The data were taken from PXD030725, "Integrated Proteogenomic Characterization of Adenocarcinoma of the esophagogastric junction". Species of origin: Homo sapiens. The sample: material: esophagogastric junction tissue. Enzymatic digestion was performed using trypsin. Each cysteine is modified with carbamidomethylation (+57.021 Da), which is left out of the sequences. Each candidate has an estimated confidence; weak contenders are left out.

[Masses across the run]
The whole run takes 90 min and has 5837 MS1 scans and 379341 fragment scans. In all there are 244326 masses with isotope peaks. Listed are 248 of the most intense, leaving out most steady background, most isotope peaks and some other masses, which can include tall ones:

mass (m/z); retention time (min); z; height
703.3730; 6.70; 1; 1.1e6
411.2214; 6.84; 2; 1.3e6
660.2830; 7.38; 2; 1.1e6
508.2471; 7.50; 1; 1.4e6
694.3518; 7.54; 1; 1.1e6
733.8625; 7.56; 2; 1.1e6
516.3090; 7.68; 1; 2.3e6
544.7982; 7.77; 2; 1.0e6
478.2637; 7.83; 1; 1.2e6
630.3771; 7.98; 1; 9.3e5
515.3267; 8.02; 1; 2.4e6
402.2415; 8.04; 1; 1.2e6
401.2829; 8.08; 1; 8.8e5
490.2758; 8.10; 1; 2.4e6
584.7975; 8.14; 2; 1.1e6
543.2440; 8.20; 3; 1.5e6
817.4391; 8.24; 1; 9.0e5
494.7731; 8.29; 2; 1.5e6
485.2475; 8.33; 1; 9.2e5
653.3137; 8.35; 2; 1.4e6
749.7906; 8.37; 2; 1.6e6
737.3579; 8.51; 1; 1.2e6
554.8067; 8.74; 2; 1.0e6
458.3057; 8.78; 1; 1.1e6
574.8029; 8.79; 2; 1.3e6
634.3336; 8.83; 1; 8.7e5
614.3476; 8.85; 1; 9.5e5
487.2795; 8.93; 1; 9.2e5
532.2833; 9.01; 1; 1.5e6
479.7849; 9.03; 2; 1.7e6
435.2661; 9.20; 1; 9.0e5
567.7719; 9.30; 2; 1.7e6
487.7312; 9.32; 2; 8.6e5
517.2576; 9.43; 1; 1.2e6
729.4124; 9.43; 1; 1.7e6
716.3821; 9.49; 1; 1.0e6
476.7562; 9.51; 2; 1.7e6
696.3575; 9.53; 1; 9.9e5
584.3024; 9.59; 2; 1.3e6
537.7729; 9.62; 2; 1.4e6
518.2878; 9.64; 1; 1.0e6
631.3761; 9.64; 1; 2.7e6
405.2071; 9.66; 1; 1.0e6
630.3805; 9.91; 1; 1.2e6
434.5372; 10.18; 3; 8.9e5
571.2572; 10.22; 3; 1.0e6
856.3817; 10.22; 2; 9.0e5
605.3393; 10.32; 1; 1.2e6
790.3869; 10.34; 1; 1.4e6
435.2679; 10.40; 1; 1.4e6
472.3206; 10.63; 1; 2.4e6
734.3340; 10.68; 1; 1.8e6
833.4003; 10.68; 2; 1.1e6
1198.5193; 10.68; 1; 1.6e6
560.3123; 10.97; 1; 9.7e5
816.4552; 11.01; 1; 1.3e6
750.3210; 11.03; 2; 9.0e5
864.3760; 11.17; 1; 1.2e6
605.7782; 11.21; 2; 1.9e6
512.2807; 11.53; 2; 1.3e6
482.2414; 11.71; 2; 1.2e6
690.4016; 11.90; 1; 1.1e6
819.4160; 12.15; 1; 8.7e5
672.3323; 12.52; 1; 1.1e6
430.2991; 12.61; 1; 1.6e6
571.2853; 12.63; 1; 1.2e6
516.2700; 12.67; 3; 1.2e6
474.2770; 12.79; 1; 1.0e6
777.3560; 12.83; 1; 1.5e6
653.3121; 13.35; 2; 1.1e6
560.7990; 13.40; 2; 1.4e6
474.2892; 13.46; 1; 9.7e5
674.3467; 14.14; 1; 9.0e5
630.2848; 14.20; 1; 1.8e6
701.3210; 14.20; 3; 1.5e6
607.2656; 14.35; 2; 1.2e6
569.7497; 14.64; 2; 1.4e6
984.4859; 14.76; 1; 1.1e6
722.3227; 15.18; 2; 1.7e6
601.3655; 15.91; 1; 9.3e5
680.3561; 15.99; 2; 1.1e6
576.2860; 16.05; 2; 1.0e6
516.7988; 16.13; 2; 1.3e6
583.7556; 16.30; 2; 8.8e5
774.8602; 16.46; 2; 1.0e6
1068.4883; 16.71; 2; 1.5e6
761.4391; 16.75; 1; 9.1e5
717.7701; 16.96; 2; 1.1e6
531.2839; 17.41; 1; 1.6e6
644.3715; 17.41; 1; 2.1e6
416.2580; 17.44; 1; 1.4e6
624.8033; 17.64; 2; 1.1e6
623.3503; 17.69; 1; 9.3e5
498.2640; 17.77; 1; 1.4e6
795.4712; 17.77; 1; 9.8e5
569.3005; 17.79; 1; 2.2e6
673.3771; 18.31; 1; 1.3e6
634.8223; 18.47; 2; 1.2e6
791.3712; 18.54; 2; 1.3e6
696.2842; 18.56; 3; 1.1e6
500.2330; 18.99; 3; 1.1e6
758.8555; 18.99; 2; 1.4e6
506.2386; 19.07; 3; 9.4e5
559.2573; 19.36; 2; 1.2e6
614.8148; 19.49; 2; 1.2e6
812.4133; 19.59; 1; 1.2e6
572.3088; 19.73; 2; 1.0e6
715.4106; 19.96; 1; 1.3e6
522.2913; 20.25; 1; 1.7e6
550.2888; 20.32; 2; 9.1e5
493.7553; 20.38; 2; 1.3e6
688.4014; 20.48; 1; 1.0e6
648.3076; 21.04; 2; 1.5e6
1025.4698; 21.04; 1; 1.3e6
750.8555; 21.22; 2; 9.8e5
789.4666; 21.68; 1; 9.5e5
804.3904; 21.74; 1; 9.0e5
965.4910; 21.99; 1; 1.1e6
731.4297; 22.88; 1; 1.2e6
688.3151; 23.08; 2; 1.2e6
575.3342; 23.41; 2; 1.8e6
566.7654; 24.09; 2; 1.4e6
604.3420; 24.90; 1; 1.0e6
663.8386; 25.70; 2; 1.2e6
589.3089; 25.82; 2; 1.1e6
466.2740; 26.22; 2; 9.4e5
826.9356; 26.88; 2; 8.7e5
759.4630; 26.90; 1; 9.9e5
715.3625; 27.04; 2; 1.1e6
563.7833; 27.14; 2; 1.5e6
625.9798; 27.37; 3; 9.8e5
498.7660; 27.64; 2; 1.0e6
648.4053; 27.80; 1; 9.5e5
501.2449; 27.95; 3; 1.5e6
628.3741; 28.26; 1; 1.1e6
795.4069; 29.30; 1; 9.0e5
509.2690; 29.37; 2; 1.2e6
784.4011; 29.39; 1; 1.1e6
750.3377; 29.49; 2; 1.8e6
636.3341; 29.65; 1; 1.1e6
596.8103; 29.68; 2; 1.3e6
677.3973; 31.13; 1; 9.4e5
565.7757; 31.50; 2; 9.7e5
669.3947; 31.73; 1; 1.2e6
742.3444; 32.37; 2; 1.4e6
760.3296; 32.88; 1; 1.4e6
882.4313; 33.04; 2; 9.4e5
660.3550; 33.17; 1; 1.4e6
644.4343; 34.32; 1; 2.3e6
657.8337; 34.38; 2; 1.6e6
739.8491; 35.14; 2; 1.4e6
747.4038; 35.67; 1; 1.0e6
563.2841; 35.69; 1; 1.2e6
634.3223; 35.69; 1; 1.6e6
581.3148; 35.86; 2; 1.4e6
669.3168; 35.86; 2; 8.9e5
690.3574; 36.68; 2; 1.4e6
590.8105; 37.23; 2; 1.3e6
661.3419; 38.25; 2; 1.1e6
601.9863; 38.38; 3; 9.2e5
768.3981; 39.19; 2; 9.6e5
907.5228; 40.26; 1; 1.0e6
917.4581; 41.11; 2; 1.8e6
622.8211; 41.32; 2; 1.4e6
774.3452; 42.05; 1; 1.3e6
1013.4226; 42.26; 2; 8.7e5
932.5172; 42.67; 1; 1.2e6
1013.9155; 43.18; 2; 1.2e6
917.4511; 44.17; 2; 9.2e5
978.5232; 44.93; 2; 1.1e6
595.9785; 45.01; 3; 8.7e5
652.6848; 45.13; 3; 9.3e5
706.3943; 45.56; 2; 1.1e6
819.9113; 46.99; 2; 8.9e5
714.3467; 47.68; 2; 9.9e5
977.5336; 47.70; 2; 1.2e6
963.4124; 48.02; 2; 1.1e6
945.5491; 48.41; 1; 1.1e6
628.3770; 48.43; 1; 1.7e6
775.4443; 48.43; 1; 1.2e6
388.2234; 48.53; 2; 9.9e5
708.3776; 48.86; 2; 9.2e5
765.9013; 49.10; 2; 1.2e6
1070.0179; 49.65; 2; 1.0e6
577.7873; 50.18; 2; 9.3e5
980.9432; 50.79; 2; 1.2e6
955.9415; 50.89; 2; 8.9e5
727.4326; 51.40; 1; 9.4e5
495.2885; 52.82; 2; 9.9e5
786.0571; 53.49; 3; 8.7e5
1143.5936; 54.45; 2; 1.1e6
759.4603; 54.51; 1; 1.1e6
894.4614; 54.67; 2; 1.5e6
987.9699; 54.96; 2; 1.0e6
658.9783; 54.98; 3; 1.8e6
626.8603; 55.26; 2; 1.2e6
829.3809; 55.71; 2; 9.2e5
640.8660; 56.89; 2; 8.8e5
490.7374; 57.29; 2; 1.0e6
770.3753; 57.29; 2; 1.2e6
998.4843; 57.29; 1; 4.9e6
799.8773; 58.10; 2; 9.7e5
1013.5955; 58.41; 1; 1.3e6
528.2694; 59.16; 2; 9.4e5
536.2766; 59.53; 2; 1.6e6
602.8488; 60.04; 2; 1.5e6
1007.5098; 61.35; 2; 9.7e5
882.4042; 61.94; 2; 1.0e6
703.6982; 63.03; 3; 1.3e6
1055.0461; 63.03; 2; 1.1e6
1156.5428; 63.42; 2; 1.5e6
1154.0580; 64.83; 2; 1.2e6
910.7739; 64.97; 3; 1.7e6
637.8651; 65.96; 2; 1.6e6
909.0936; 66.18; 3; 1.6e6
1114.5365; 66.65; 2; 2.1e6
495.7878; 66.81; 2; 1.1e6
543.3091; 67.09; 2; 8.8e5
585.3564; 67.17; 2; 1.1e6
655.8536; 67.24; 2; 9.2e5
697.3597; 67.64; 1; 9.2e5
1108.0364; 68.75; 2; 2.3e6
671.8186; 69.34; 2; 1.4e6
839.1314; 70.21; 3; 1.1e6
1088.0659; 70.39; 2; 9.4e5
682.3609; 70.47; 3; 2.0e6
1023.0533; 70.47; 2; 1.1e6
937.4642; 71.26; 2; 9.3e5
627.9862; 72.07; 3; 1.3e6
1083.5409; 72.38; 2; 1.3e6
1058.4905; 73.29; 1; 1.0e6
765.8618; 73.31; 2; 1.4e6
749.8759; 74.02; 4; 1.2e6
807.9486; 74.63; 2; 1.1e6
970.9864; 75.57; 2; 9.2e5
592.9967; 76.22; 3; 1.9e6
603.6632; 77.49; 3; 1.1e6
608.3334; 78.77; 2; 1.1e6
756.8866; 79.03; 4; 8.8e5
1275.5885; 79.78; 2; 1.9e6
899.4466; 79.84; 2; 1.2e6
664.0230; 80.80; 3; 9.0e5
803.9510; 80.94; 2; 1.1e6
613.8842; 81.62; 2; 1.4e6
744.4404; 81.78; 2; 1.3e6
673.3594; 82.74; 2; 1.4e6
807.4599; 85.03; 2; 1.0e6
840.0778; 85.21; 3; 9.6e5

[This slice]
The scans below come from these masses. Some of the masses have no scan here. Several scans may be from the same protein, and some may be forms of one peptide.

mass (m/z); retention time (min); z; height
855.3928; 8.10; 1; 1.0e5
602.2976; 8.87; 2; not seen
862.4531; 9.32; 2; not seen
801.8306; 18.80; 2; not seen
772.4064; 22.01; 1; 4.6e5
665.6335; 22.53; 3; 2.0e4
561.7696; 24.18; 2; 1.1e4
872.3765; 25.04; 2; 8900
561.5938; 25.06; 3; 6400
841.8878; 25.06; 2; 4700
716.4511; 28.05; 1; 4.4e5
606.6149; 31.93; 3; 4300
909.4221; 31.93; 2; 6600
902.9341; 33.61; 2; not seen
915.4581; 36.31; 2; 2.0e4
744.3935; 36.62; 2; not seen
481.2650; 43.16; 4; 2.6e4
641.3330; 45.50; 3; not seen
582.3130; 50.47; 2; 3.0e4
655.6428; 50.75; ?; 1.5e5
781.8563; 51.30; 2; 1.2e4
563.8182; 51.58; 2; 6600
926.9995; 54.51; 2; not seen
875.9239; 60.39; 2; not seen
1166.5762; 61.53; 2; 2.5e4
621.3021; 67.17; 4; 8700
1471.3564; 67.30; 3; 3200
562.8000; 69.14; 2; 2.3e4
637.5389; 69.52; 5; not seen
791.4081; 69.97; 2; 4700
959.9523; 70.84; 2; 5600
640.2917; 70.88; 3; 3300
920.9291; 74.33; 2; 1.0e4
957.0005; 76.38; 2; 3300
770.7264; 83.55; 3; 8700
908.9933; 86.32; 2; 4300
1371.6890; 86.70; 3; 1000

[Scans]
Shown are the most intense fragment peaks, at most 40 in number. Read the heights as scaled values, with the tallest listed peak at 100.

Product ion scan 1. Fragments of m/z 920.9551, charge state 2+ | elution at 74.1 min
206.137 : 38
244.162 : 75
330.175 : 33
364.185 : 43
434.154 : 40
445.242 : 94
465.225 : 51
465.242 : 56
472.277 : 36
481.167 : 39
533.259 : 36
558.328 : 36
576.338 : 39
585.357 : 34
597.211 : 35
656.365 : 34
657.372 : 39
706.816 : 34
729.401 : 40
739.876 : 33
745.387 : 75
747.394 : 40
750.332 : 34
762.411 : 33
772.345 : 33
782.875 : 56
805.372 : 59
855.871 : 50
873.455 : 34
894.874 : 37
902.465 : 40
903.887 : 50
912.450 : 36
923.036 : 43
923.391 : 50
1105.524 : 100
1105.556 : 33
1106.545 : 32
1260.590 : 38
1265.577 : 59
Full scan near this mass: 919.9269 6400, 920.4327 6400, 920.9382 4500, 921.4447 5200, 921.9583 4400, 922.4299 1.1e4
Fragment annotation: 244.162: y2+, 472.277: y4+, 585.357: y5+, 745.387: y6+, 1105.524: y9+, 1265.577: y10+, 782.875: y13++, 364.185: b3+, 576.338: b5+, 445.242: b4-H2O+, 558.328: b5-H2O+, 912.450: prec-NH3++
Call: LYSVLCCTVCLDLPK [almost certain]

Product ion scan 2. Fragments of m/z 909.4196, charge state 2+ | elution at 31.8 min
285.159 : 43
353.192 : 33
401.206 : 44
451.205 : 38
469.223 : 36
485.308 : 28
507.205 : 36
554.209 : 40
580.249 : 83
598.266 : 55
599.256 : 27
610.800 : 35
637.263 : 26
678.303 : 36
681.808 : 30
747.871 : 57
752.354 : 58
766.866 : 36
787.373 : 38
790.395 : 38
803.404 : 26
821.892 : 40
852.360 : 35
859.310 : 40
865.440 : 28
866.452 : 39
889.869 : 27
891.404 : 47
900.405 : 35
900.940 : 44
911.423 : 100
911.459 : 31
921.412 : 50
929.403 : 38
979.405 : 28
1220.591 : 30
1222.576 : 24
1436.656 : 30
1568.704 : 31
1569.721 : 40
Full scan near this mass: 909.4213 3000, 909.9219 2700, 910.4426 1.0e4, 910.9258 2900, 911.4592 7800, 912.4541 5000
Fragment annotation: 752.354: y7+, 865.440: y8+, 1220.591: y11+, 610.800: y11++, 1436.656: y13+, 469.223: b4+, 598.266: b5+, 451.205: b4-H2O+, 580.249: b5-H2O+, 900.405: prec-H2O++
Call: HIMSEPEEITTMSGQK [highly likely]

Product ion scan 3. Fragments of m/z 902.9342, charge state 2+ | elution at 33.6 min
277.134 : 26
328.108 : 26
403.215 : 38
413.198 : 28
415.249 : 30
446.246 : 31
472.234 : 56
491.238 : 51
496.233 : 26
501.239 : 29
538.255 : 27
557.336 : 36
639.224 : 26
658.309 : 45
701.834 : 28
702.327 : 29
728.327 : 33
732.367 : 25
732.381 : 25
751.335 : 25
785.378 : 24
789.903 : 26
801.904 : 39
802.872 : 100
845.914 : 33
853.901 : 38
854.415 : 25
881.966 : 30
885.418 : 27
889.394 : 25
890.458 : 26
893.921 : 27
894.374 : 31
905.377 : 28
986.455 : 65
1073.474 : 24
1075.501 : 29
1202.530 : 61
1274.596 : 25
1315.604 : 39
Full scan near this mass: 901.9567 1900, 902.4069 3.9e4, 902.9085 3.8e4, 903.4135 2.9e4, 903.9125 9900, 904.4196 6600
Fragment annotation: 491.238: y4+, 889.394: y7+, 986.455: y8+, 1073.474: y9+, 1202.530: y10+, 1315.604: y11+, 658.309: y11++, 701.834: y12++, 802.872: y14++, 403.215: b4+, 732.381: b7+, 472.234: b5-H2O+, 893.921: prec-H2O++
Call: VTTTSIESPFNHGCVR [almost certain]

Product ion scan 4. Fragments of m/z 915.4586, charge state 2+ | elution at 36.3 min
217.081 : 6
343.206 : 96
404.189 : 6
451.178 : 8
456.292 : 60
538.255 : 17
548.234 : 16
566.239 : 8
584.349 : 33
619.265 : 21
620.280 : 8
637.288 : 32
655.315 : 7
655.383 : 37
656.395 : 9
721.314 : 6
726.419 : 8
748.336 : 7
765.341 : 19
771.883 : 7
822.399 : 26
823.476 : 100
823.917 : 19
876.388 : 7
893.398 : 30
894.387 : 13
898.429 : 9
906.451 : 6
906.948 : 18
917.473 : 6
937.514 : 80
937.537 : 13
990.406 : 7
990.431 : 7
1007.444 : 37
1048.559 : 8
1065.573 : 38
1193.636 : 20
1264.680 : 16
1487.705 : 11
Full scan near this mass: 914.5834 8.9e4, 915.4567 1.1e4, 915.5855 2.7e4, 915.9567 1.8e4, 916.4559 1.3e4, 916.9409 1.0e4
Fragment annotation: 343.206: y3+, 456.292: y4+, 584.349: y5+, 655.383: y6+, 726.419: y7+, 823.476: y8+, 937.514: y9+, 1065.573: y10+, 1193.636: y11+, 1264.680: y12+, 771.883: y14++, 822.399: y15++, 566.239: b5+, 637.288: b6+, 765.341: b7+, 893.398: b8+, 1007.444: b9+, 1487.705: b14+, 1048.559: y10-NH3+, 548.234: b5-H2O+, 619.265: b6-H2O+, 876.388: b8-NH3+, 990.406: b9-NH3+, 906.451: prec-H2O++, 906.948: prec-NH3++, 217.081: int(TD), 451.178: int(TDYA)
Call: SVTDYAQQNPAAQIPAR [almost certain]

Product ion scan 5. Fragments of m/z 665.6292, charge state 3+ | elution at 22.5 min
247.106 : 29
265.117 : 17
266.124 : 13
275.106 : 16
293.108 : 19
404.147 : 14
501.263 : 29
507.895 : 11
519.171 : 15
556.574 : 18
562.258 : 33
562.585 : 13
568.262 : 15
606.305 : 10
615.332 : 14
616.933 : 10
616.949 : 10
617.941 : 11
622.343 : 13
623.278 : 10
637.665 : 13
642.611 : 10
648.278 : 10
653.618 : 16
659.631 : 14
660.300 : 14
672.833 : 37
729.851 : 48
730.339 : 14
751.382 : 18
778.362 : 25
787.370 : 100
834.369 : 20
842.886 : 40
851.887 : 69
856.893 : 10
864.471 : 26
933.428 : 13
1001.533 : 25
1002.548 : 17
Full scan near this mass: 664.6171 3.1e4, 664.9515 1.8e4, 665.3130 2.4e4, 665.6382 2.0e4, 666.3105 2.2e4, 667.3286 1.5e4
Fragment annotation: 622.343: y5+, 751.382: y6+, 864.471: y7+, 1001.533: y8+, 501.263: y8++, 615.332: y10++, 672.833: y11++, 729.851: y12++, 787.370: y13++, 851.887: y14++, 568.262: y14+++, 933.428: y15++, 293.108: b2+, 778.362: y13-H2O++, 842.886: y14-H2O++, 275.106: b2-H2O+, 404.147: b3-H2O+, 519.171: b4-H2O+, 265.117: a2+, 659.631: prec-H2O+++
Call: EYEDNDEVHIEVHNPR [almost certain]

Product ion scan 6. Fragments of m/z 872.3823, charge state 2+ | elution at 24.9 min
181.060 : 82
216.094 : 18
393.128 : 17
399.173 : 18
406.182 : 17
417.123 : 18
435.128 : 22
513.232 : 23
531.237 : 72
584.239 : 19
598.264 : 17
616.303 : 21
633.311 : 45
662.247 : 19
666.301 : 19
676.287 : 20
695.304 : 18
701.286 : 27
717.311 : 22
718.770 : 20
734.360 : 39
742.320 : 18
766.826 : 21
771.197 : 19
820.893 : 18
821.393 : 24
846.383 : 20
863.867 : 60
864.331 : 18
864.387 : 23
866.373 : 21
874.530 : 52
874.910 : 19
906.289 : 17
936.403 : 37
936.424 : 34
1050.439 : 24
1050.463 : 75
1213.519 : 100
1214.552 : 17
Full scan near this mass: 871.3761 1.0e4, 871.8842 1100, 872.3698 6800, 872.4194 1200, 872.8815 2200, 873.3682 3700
Fragment annotation: 406.182: y3+, 633.311: y5+, 734.360: y6+, 821.393: y7+, 936.424: y8+, 1050.463: y9+, 1213.519: y10+, 216.094: b2+, 531.237: b5+, 598.264: y10-H2O++, 513.232: b5-H2O+, 676.287: b6-H2O+, 863.867: prec-NH3++
Call: SQTDVYNDSTNLACR [almost certain]

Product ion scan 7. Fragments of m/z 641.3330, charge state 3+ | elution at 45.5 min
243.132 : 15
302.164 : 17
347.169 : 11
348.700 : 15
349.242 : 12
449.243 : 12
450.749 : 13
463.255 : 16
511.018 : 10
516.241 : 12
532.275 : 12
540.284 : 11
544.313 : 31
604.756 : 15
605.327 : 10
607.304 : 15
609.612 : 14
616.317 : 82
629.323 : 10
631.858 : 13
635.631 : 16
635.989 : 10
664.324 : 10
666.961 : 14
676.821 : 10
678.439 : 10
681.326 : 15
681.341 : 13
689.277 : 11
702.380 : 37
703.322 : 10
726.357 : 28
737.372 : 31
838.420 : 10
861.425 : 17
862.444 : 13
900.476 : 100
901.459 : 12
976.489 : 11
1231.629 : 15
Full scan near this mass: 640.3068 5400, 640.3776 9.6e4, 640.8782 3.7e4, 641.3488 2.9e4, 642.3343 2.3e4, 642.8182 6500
Fragment annotation: 605.327: y5+, 702.380: y6+, 900.476: y8+, 450.749: y8++, 532.275: y9++, 1231.629: y11+, 616.317: y11++, 737.372: y13++, 861.425: y15++, 449.243: b4+, 607.304: y11-H2O++, 544.313: b5-H2O+, 243.132: int(LE)
Call: SITFLEPAYPTPGHVHR [highly likely]

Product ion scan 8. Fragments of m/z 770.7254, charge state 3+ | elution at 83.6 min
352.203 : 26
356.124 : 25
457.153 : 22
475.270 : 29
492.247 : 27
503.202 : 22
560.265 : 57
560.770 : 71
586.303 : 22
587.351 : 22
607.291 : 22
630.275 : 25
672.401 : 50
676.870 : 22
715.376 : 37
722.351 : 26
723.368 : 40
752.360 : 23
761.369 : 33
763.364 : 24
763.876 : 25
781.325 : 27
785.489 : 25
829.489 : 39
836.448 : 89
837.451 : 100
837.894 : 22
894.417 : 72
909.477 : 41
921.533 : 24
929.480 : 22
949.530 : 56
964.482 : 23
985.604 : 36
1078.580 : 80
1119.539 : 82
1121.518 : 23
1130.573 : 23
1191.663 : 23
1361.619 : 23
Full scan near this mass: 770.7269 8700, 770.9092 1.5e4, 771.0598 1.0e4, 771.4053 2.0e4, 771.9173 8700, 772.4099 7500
Fragment annotation: 781.325: y6+, 894.417: y7+, 1119.539: y9+, 560.265: y9++, 723.368: b6+, 836.448: b7+, 949.530: b8+, 475.270: b8++, 1078.580: b9+, 1191.663: b10+, 921.533: a8+, 560.770: y9++ 13C
Call: HTEILEILEIPQLMDTCVR [highly likely]

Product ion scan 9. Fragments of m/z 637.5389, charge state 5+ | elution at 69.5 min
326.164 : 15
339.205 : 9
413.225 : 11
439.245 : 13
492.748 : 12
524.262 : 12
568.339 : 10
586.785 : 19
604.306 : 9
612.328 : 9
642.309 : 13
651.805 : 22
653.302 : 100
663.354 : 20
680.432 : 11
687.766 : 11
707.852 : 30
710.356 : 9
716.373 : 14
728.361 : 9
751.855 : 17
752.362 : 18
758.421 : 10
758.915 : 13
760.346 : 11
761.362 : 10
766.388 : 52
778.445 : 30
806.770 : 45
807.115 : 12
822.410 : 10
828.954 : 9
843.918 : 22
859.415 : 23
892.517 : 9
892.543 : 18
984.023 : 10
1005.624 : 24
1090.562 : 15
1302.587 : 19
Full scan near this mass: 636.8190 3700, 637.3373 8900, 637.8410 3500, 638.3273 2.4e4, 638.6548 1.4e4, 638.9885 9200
Fragment annotation: 663.354: y5+, 492.748: y8++, 586.785: y10++, 707.852: y12++, 806.770: y21+++, 524.262: b5+, 653.302: b6+, 766.388: b7+, 1090.562: b10+, 439.245: b12+++, 828.954: b15++, 642.309: y11-H2O++
Call: HLMAAEIPNIKPDILIIESTYGTHIHEK [highly likely]

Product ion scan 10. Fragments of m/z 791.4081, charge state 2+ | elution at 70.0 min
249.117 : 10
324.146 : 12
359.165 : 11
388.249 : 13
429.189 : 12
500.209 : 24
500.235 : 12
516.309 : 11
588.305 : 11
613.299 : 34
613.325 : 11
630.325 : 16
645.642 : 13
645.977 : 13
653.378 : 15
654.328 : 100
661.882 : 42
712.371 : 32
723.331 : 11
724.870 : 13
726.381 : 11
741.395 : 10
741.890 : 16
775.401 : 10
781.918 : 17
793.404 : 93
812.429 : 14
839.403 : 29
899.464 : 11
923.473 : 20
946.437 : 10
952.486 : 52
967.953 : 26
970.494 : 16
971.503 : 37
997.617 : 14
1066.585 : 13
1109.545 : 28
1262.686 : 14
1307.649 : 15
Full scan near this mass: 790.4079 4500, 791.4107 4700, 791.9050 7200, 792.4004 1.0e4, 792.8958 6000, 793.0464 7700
Fragment annotation: 388.249: y3+, 516.309: y4+, 839.403: y6+, 952.486: y7+, 712.371: y11++, 630.325: b6+, 1307.649: b11+, 500.209: b5-NH3+, 613.299: b6-NH3+, 726.381: b7-NH3+
Call: TGPFNLLCYQLQK [almost certain]

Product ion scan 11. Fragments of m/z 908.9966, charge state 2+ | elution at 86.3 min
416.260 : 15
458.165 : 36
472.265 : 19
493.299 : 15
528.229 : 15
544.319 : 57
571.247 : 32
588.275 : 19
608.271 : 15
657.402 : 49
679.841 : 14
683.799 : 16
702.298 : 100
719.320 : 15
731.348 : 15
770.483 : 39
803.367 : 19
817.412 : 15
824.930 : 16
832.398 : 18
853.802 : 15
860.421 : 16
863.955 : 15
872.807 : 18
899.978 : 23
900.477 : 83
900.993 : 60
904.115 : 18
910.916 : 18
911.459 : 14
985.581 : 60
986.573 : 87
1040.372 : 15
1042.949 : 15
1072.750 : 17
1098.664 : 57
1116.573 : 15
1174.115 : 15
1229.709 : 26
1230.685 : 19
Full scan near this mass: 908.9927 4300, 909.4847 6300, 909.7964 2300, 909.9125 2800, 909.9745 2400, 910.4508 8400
Fragment annotation: 416.260: y3+, 544.319: y4+, 657.402: y5+, 770.483: y6+, 985.581: y8+, 493.299: y8++, 1098.664: y9+, 1229.709: y10+, 588.275: b5+, 719.320: b6+, 832.398: b7+, 458.165: b4-NH3+, 571.247: b5-NH3+, 702.298: b6-NH3+, 899.978: prec-H2O++, 900.477: prec-NH3++
Call: QSMQLMLSQLIQQLR [almost certain]

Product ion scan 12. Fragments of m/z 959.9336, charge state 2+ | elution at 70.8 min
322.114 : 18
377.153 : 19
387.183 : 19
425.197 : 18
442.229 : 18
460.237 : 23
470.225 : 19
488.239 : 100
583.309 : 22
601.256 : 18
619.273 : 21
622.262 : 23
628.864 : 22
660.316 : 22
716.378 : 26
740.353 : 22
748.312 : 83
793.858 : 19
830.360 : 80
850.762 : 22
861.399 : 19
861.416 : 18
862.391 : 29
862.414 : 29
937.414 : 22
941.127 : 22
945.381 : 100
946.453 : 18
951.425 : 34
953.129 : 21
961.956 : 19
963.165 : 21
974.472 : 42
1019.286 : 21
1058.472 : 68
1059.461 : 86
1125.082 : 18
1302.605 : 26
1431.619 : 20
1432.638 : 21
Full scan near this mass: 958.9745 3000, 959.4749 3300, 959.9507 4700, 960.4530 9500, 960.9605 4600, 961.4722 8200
Fragment annotation: 830.360: y7+, 945.381: y8+, 1058.472: y9+, 1431.619: y12+, 488.239: b5+, 619.273: b6+, 748.312: b7+, 861.399: b8+, 974.472: b9+, 470.225: b5-H2O+, 601.256: b6-H2O+, 460.237: a5+, 951.425: prec-NH3++, 387.183: int(GSEL)
Call: TGSELMEILDGMDQSHR [highly likely]

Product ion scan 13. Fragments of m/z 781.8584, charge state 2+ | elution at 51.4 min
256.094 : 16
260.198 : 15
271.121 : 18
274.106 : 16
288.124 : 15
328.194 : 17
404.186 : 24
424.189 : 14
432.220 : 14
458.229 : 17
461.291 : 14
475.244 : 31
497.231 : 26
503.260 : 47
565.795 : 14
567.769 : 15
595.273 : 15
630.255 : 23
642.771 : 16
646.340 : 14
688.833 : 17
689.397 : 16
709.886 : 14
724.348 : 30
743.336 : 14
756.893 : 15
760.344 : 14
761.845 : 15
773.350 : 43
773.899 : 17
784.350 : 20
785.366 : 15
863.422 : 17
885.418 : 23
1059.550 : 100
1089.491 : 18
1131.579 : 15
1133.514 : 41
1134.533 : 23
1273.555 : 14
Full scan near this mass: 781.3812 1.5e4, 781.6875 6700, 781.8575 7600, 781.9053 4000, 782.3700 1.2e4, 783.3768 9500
Fragment annotation: no assignments
Call: no reliable match

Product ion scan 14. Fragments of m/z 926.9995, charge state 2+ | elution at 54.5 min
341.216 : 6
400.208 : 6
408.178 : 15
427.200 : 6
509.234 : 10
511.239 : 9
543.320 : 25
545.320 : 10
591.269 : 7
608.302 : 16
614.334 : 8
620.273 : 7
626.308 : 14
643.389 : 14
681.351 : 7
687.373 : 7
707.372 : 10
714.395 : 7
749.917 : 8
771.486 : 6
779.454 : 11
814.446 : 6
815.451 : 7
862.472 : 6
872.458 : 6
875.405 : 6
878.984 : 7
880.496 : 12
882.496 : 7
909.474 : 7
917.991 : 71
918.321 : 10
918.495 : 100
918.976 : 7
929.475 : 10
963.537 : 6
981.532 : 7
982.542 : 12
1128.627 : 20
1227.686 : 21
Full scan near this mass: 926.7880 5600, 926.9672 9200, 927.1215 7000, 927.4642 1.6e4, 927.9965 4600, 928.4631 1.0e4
Fragment annotation: 543.320: y5+, 779.454: y7+, 880.496: y8+, 981.532: y9+, 1128.627: y10+, 1227.686: y11+, 614.334: y11++, 714.395: y13++, 749.917: y14++, 862.472: y16++, 626.308: b6+, 872.458: b8+, 963.537: y9-H2O+, 408.178: b4-H2O+, 509.234: b5-H2O+, 608.302: b6-H2O+, 707.372: b7-H2O+, 917.991: prec-H2O++, 918.495: prec-NH3++
Call: EPQATVVFTTHVPTLGR [almost certain]

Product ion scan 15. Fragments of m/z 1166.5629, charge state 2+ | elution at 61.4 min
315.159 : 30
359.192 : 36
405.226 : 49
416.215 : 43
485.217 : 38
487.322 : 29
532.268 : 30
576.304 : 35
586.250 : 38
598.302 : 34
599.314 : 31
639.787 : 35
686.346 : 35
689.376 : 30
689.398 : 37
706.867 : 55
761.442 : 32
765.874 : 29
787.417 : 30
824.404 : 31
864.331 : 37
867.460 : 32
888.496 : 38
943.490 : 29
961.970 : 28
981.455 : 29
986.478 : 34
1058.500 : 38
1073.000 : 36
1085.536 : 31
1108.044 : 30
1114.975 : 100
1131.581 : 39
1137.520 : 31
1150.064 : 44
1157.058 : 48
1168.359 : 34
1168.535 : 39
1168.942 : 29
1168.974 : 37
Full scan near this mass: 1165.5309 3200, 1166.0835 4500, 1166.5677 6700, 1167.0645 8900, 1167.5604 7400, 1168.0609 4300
Fragment annotation: 576.304: y5+, 689.398: y6+, 888.496: y8+, 1131.581: y10+, 1108.044: y19-NH3++, 867.460: b8-H2O+, 1157.058: prec-H2O++
Call: VQEQLSSLWEENQALATQTR selected as M+1 [less likely] or VQ(deam)EQLSSLWEENQALATQTR [less likely] or VQEQ(deam)LSSLWEENQALATQTR [less likely]

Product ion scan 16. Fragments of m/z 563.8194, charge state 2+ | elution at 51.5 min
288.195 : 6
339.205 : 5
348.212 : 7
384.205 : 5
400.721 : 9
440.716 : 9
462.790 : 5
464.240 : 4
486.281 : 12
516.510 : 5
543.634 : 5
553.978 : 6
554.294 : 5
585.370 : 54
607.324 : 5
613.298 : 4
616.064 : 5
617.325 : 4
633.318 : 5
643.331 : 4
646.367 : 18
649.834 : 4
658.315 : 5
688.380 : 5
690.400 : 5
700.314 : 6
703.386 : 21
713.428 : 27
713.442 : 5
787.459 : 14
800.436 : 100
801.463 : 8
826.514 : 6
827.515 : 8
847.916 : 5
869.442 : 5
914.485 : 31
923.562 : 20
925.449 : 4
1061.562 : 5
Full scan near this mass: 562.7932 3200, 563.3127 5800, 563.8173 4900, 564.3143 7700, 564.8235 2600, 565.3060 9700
Fragment annotation: 646.367: y5+, 703.386: y6+, 800.436: y7+, 400.721: y7++, 914.485: y8+
Call: VLNPGTWALR [highly likely]

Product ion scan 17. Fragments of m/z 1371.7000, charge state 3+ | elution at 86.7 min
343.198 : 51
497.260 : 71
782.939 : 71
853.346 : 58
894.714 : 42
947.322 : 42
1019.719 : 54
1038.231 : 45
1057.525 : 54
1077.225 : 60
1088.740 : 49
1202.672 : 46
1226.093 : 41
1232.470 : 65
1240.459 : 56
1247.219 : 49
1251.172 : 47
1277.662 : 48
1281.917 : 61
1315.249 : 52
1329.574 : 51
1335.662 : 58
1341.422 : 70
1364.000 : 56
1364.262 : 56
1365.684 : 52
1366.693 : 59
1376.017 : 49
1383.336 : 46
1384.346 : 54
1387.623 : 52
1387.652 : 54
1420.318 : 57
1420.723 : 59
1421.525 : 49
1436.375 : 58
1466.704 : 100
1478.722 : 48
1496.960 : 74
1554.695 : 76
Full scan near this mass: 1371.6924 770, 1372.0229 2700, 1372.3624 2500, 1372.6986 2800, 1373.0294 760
Fragment annotation: no assignments
Call: no peptide assigned

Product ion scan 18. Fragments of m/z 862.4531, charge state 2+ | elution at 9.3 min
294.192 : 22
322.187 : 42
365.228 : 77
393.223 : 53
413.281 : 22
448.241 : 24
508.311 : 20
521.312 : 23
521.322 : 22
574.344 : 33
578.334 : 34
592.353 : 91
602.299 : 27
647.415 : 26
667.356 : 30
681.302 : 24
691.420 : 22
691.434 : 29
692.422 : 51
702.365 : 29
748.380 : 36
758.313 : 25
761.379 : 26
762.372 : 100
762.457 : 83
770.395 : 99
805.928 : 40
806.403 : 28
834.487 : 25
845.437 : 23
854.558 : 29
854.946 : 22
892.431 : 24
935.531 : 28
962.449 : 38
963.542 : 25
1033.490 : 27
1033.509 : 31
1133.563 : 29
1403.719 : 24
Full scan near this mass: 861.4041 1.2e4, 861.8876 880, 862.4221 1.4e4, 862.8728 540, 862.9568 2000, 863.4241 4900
Fragment annotation: 762.372: y7+, 962.449: y9+, 1033.490: y10+, 602.299: y12++, 770.395: y15++, 322.187: b3+, 393.223: b4+, 521.322: b5+, 592.353: b6+, 691.420: b7+, 762.457: b8+, 761.379: y15-H2O++, 574.344: b6-H2O+, 294.192: a3+, 365.228: a4+
Call: IAHAKAVAAEAQDTATR [almost certain]

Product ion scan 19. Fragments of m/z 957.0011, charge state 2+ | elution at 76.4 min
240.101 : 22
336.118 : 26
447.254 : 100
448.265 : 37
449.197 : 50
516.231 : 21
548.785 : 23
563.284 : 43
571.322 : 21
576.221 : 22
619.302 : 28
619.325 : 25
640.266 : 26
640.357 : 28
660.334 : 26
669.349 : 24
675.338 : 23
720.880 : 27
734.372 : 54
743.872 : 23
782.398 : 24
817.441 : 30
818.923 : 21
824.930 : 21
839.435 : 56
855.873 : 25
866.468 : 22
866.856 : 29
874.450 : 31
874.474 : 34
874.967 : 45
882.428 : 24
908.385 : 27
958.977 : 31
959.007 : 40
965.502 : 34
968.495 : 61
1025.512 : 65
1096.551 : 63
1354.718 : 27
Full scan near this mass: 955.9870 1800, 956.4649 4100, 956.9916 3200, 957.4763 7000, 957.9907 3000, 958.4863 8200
Fragment annotation: 447.254: y4+, 817.441: y7+, 968.495: b9+, 1025.512: b10+, 1096.551: b11+, 548.785: b11++, 669.349: b13++, 782.398: b15++, 874.450: b17++, 866.468: y17-H2O++, 660.334: b13-H2O++
Call: YGNLGHVNIGAIQEPLAF [more likely than not]

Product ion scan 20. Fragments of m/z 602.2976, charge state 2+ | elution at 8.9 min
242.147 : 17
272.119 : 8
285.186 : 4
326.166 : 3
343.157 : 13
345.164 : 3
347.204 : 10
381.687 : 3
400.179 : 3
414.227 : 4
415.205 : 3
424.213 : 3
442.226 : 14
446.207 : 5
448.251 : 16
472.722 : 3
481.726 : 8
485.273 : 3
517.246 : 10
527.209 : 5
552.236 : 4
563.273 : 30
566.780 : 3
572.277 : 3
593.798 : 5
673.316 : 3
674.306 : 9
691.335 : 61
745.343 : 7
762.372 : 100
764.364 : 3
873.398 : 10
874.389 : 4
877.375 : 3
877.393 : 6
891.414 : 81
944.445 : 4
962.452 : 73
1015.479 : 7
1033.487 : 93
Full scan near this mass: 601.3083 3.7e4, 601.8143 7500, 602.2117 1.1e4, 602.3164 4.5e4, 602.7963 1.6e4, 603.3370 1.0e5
Relative to scan 18, this peptide measures about 520.31 Da lighter. Shared peaks include that scan's y7+, y9+ and y10+. Moved by the same mass: scan 18's b8+ to 242.147 (b3+ here).
Fragment annotation: 347.204: y3+, 448.251: y4+, 563.273: y5+, 691.335: y6+, 762.372: y7+, 381.687: y7++, 891.414: y8+, 446.207: y8++, 962.452: y9+, 481.726: y9++, 1033.487: y10+, 517.246: y10++, 566.780: y11++, 242.147: b3+, 442.226: b5+, 673.316: y6-H2O+, 674.306: y6-NH3+, 745.343: y7-NH3+, 873.398: y8-H2O+, 874.389: y8-NH3+, 944.445: y9-H2O+, 472.722: y9-H2O++, 1015.479: y10-H2O+, 424.213: b5-H2O+, 593.798: prec-NH3++, 343.157: int(AAEA), 400.179: int(AEAQ)
Call: AVAAEAQDTATR [almost certain]

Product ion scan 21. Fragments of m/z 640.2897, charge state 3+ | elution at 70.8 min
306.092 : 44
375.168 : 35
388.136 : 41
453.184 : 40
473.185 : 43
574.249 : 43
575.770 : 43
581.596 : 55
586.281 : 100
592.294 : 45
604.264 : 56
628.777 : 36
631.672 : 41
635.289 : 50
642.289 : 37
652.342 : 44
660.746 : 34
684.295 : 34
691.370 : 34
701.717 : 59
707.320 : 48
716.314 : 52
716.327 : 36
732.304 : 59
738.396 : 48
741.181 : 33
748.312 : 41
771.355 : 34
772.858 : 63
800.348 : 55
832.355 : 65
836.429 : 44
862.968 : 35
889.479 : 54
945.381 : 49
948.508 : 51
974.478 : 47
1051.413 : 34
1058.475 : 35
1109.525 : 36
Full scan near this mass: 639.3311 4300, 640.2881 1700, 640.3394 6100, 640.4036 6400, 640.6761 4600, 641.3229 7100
Same neutral mass as scan 12, in a different charge state and at about the same time. Shared peaks include scan 12's b7+, b9+, y8+ and y9+.
Fragment annotation: 642.289: y5+, 945.381: y8+, 473.185: y8++, 1058.475: y9+, 586.281: y10++, 716.327: y12++, 772.858: y13++, 748.312: b7+, 974.478: b9+, 707.320: y12-H2O++
Call: TGSELMEILDGMDQSHR [highly likely]

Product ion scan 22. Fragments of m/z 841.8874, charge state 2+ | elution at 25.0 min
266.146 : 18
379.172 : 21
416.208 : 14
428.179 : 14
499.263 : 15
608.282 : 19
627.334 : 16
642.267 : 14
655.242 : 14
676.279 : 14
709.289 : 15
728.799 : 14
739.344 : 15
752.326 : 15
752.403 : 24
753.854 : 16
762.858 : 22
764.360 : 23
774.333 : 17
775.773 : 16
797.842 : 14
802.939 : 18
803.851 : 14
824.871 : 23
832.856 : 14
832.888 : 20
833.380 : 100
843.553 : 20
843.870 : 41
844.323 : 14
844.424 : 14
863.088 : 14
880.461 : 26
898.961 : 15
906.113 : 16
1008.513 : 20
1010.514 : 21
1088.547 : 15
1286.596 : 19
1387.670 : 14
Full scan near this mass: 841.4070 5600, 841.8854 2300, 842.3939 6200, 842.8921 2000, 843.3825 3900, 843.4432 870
Fragment annotation: 752.403: y6+, 880.461: y7+, 1008.513: y8+, 1286.596: y10+, 1387.670: y11+, 762.858: y12++, 753.854: y12-H2O++, 379.172: b4-H2O+, 832.888: prec-H2O++, 833.380: prec-NH3++
Call: SAHTDYQQTSEFIR [highly likely]

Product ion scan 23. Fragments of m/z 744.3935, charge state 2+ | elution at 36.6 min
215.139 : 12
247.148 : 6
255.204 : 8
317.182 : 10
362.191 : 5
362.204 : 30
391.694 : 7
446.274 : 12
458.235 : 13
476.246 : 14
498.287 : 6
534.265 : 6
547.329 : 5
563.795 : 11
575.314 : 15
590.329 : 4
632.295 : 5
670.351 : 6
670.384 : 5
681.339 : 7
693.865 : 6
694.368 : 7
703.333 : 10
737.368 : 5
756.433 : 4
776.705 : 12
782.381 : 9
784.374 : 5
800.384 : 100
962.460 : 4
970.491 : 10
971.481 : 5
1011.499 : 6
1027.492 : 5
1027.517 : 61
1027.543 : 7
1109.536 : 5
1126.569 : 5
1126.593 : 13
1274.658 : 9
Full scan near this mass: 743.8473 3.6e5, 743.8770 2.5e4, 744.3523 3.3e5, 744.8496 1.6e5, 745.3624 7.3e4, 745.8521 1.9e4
Fragment annotation: 458.235: y4+, 632.295: y6+, 703.333: y7+, 800.384: y8+, 970.491: y10+, 1027.517: y11+, 1126.593: y12+, 563.795: y12++, 693.865: y14++, 215.139: b2+, 362.204: b3+, 575.314: b6+, 782.381: y8-H2O+, 391.694: y8-H2O++, 670.384: b7-H2O+, 694.368: y14++ 13C
Call: TLFVGGLPASSHSSK [almost certain]

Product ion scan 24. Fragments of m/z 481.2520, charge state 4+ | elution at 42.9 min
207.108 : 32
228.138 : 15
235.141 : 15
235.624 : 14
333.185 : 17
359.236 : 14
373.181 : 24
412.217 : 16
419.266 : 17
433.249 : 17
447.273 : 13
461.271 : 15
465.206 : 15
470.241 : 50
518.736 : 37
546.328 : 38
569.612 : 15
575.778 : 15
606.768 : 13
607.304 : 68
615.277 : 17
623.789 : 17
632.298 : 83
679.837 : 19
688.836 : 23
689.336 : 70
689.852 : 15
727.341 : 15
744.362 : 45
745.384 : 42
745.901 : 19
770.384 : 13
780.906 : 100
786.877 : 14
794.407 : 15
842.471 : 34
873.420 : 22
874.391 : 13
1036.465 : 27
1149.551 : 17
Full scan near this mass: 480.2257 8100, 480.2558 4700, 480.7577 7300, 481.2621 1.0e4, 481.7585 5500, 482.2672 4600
Fragment annotation: 1149.551: y10+, 632.298: y11++, 688.836: y12++, 745.384: y13++, 780.906: y14++, 433.249: b4+, 546.328: b5+, 623.789: y11-NH3++, 679.837: y12-H2O++
Call: TFLALINQVFPAEEDSK [highly likely]

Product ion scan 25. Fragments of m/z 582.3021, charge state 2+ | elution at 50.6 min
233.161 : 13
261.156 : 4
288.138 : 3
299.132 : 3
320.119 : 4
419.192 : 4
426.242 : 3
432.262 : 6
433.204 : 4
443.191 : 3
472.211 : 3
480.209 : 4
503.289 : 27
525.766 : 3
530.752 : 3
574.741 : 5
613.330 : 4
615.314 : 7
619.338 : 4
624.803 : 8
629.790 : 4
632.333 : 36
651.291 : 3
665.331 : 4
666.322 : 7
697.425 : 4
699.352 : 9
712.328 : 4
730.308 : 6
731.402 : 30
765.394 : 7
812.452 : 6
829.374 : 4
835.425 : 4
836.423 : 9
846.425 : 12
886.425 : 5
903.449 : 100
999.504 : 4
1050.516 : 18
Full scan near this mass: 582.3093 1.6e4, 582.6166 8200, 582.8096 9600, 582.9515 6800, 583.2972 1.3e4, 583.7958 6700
Fragment annotation: 432.262: y4+, 503.289: y5+, 632.333: y6+, 731.402: y7+, 846.425: y8+, 903.449: y9+, 1050.516: y10+, 525.766: y10++, 261.156: b2+, 433.204: b4+, 615.314: y6-NH3+, 886.425: y9-NH3+, 233.161: a2+, 419.192: int(FGDV)
Call: LFGDVEASLGR [almost certain]

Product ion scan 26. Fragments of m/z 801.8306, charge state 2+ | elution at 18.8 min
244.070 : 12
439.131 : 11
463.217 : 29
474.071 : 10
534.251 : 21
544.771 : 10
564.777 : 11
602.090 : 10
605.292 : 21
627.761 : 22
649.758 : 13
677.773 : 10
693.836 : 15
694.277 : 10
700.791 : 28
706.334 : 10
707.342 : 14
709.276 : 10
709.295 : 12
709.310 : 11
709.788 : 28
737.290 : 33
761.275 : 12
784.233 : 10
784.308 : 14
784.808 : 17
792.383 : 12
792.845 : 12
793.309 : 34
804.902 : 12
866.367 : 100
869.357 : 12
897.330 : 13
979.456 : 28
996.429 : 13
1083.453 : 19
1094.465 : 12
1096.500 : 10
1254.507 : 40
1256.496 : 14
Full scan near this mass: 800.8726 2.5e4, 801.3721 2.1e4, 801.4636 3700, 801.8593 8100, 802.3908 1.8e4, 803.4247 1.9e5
Fragment annotation: 463.217: y4+, 534.251: y5+, 605.292: y6+, 706.334: y7+, 866.367: y8+, 979.456: y9+, 1094.465: y10+, 627.761: y11++, 709.295: y12++, 737.290: b6+, 897.330: b7+, 1254.507: b11+, 793.309: prec-NH3++, 439.131: int(YCD)
Call: GQYCDICTAANSN(deam)K [about even] or GQYCDICTAAN(deam)SNK [about even]
The peaks do not settle the modification site.

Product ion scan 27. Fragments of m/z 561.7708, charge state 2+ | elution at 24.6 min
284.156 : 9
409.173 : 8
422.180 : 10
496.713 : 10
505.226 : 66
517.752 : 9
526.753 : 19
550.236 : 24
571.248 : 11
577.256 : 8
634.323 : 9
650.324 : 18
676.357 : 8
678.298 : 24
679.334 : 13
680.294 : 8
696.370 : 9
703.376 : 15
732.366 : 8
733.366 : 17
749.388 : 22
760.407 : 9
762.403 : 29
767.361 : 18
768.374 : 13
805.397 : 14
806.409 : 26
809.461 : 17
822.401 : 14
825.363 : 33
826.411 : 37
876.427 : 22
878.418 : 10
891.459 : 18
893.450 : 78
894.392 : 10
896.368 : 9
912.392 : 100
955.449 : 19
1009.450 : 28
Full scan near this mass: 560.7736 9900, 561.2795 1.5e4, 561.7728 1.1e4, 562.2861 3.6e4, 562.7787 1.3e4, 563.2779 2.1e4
Fragment annotation: 422.180: y3+, 550.236: y4+, 678.298: y5+, 825.363: y6+, 912.392: y7+, 1009.450: y8+, 505.226: y8++, 894.392: y7-H2O+, 496.713: y8-NH3++
Call: LPSFQQSCR [almost certain]

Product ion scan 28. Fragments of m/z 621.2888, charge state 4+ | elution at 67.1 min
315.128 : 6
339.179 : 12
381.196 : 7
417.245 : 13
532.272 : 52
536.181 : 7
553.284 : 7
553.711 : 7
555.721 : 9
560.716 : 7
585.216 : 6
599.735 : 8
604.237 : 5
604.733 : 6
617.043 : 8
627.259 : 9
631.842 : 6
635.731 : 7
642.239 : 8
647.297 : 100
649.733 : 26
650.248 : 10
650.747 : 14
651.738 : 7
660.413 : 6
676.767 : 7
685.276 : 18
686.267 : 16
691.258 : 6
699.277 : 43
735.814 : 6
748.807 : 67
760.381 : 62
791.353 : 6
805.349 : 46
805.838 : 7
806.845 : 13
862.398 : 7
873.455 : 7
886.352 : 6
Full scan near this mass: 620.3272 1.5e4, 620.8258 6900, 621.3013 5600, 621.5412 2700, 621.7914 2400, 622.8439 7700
Fragment annotation: 417.245: y3+, 532.272: y4+, 647.297: y5+, 760.381: y6+, 627.259: b5+, 886.352: b7+, 649.733: b10++, 699.277: b11++, 748.807: b12++, 805.349: b13++, 560.716: b9-H2O++
Call: SIHCEVCDHCVVLLLDDLER [almost certain]

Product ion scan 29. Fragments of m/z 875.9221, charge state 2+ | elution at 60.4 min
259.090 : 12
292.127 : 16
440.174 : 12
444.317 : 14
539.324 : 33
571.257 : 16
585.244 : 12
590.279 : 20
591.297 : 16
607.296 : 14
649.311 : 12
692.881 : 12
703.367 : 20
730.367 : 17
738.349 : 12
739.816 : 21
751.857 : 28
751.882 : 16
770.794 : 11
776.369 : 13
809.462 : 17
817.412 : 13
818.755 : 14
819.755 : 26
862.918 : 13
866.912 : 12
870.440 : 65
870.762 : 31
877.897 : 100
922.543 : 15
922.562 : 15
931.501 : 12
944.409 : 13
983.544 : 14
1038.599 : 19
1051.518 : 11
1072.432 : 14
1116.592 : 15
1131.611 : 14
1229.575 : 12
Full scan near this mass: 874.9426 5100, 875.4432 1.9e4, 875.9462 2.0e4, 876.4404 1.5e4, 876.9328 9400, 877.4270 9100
Fragment annotation: 590.279: y5+, 703.367: y6+, 1116.592: y9+, 751.857: y12++, 866.912: prec-H2O++
Call: FTQEEWNLLSEAQR [highly likely]

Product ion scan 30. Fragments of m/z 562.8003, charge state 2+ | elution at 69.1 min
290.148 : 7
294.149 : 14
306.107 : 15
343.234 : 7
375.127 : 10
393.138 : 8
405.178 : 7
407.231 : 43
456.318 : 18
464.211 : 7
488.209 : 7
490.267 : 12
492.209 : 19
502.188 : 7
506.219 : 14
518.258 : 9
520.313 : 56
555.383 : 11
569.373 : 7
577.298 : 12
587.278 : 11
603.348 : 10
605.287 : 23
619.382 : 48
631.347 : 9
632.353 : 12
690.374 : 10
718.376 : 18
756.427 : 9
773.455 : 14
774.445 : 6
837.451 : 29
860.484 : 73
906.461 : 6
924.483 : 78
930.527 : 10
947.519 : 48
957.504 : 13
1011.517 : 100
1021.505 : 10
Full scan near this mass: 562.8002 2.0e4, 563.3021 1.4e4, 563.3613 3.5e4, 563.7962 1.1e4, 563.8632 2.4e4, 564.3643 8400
Fragment annotation: 294.149: y2+, 407.231: y3+, 837.451: y7+, 924.483: y8+, 1011.517: y9+, 718.376: b7+, 773.455: y7-CH4SO+, 860.484: y8-CH4SO+, 906.461: y8-H2O+, 947.519: y9-CH4SO+, 690.374: a7+
Call: ISSLTSEIM(ox)K [highly likely]

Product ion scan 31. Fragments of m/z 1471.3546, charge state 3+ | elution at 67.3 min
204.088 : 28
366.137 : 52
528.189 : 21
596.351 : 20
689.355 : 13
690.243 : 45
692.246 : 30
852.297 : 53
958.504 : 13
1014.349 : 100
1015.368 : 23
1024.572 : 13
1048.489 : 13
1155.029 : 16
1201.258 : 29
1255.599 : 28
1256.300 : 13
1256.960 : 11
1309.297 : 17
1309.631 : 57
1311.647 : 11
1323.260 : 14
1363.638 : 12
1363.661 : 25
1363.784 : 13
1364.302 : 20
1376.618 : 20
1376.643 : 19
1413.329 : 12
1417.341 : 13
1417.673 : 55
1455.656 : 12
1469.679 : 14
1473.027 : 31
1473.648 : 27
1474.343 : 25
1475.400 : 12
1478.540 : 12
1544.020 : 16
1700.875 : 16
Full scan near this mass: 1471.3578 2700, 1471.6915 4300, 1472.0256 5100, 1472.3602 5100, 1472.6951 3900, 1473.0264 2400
Fragment annotation: no assignments
Call: no reliable match

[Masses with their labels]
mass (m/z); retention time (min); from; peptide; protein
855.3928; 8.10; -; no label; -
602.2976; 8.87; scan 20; AVAAEAQDTATR; LAMA5
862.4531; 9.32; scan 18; IAHAKAVAAEAQDTATR; LAMA5
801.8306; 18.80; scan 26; GQYCDICTAANSN(deam)K (site uncertain); LAMA5
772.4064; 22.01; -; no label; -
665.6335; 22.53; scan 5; EYEDNDEVHIEVHNPR; CPSF3
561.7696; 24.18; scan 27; LPSFQQSCR; COG8
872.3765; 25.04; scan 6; SQTDVYNDSTNLACR; SPAST
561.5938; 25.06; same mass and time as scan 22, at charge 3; SAHTDYQQTSEFIR; CPSF3
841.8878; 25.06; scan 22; SAHTDYQQTSEFIR; CPSF3
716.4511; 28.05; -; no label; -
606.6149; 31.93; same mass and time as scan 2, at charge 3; HIMSEPEEITTMSGQK; CPSF3
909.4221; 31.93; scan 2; HIMSEPEEITTMSGQK; CPSF3
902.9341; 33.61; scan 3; VTTTSIESPFNHGCVR; ZDHHC17
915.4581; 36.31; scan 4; SVTDYAQQNPAAQIPAR; a variant or close relative of MYO6
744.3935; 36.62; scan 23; TLFVGGLPASSHSSK; LAMA5
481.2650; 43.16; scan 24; TFLALINQVFPAEEDSK; MYO6
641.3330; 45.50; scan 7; SITFLEPAYPTPGHVHR; LAMA5
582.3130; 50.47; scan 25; LFGDVEASLGR; COG8
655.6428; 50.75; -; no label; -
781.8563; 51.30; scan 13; no label; -
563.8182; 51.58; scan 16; VLNPGTWALR; LAMA5
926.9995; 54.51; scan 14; EPQATVVFTTHVPTLGR; LAMA5
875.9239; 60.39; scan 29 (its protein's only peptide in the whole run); FTQEEWNLLSEAQR; ZNF552 (or a close relative) (rests on one peptide)
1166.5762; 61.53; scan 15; VQEQLSSLWEENQALATQTR selected as M+1 (only a guess); LAMA5, if the peptide is right
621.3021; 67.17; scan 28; SIHCEVCDHCVVLLLDDLER; LAMA5
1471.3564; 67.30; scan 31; no label; -
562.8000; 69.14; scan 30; ISSLTSEIM(ox)K; HAUS3
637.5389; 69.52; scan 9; HLMAAEIPNIKPDILIIESTYGTHIHEK; CPSF3
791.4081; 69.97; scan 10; TGPFNLLCYQLQK; CPSF3
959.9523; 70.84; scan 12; TGSELMEILDGMDQSHR; ZFTRAF1
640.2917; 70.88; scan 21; TGSELMEILDGMDQSHR; ZFTRAF1
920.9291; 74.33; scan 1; LYSVLCCTVCLDLPK; ZFTRAF1
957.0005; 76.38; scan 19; YGNLGHVNIGAIQEPLAF (uncertain); COG8, if the peptide is right
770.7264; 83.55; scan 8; HTEILEILEIPQLMDTCVR; COG8
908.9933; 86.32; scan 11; QSMQLMLSQLIQQLR; COG8
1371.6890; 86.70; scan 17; no label; -

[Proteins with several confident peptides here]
- Scans 1, 12 and 21: 2 peptides of Zinc finger TRAF-type-containing protein 1 (ZFTRAF1, P0DTL6). These scans cover residues 105-119 and 237-253 of its 404 residues.
- Scans 2, 5, 9, 10 and 22: 5 peptides of Cleavage and polyadenylation specificity factor subunit 3 (CPSF3, Q9UKF6). These scans cover residues 187-214, 366-381, 394-407, 434-449 and 520-532 of its 684 residues.
- Scans 4 and 24: 2 peptides of Unconventional myosin-VI (MYO6, Q9UM54) or of its close relatives.
- Scans 7, 14, 16, 18, 20, 23, 26 and 28: 8 peptides of Laminin subunit alpha-5 (LAMA5, O15230). These scans cover residues 100-113, 990-999, 1282-1298, 1743-1759, 2161-2180, 2629-2645 and 3466-3480 of its 3695 residues. Scan 15 may belong here too.
- Scans 8, 11, 25 and 27: 4 peptides of Conserved oligomeric Golgi complex subunit 8 (COG8, Q96MW5). These scans cover residues 103-113, 118-126, 149-167 and 203-217 of its 612 residues. Scan 19 may belong here too.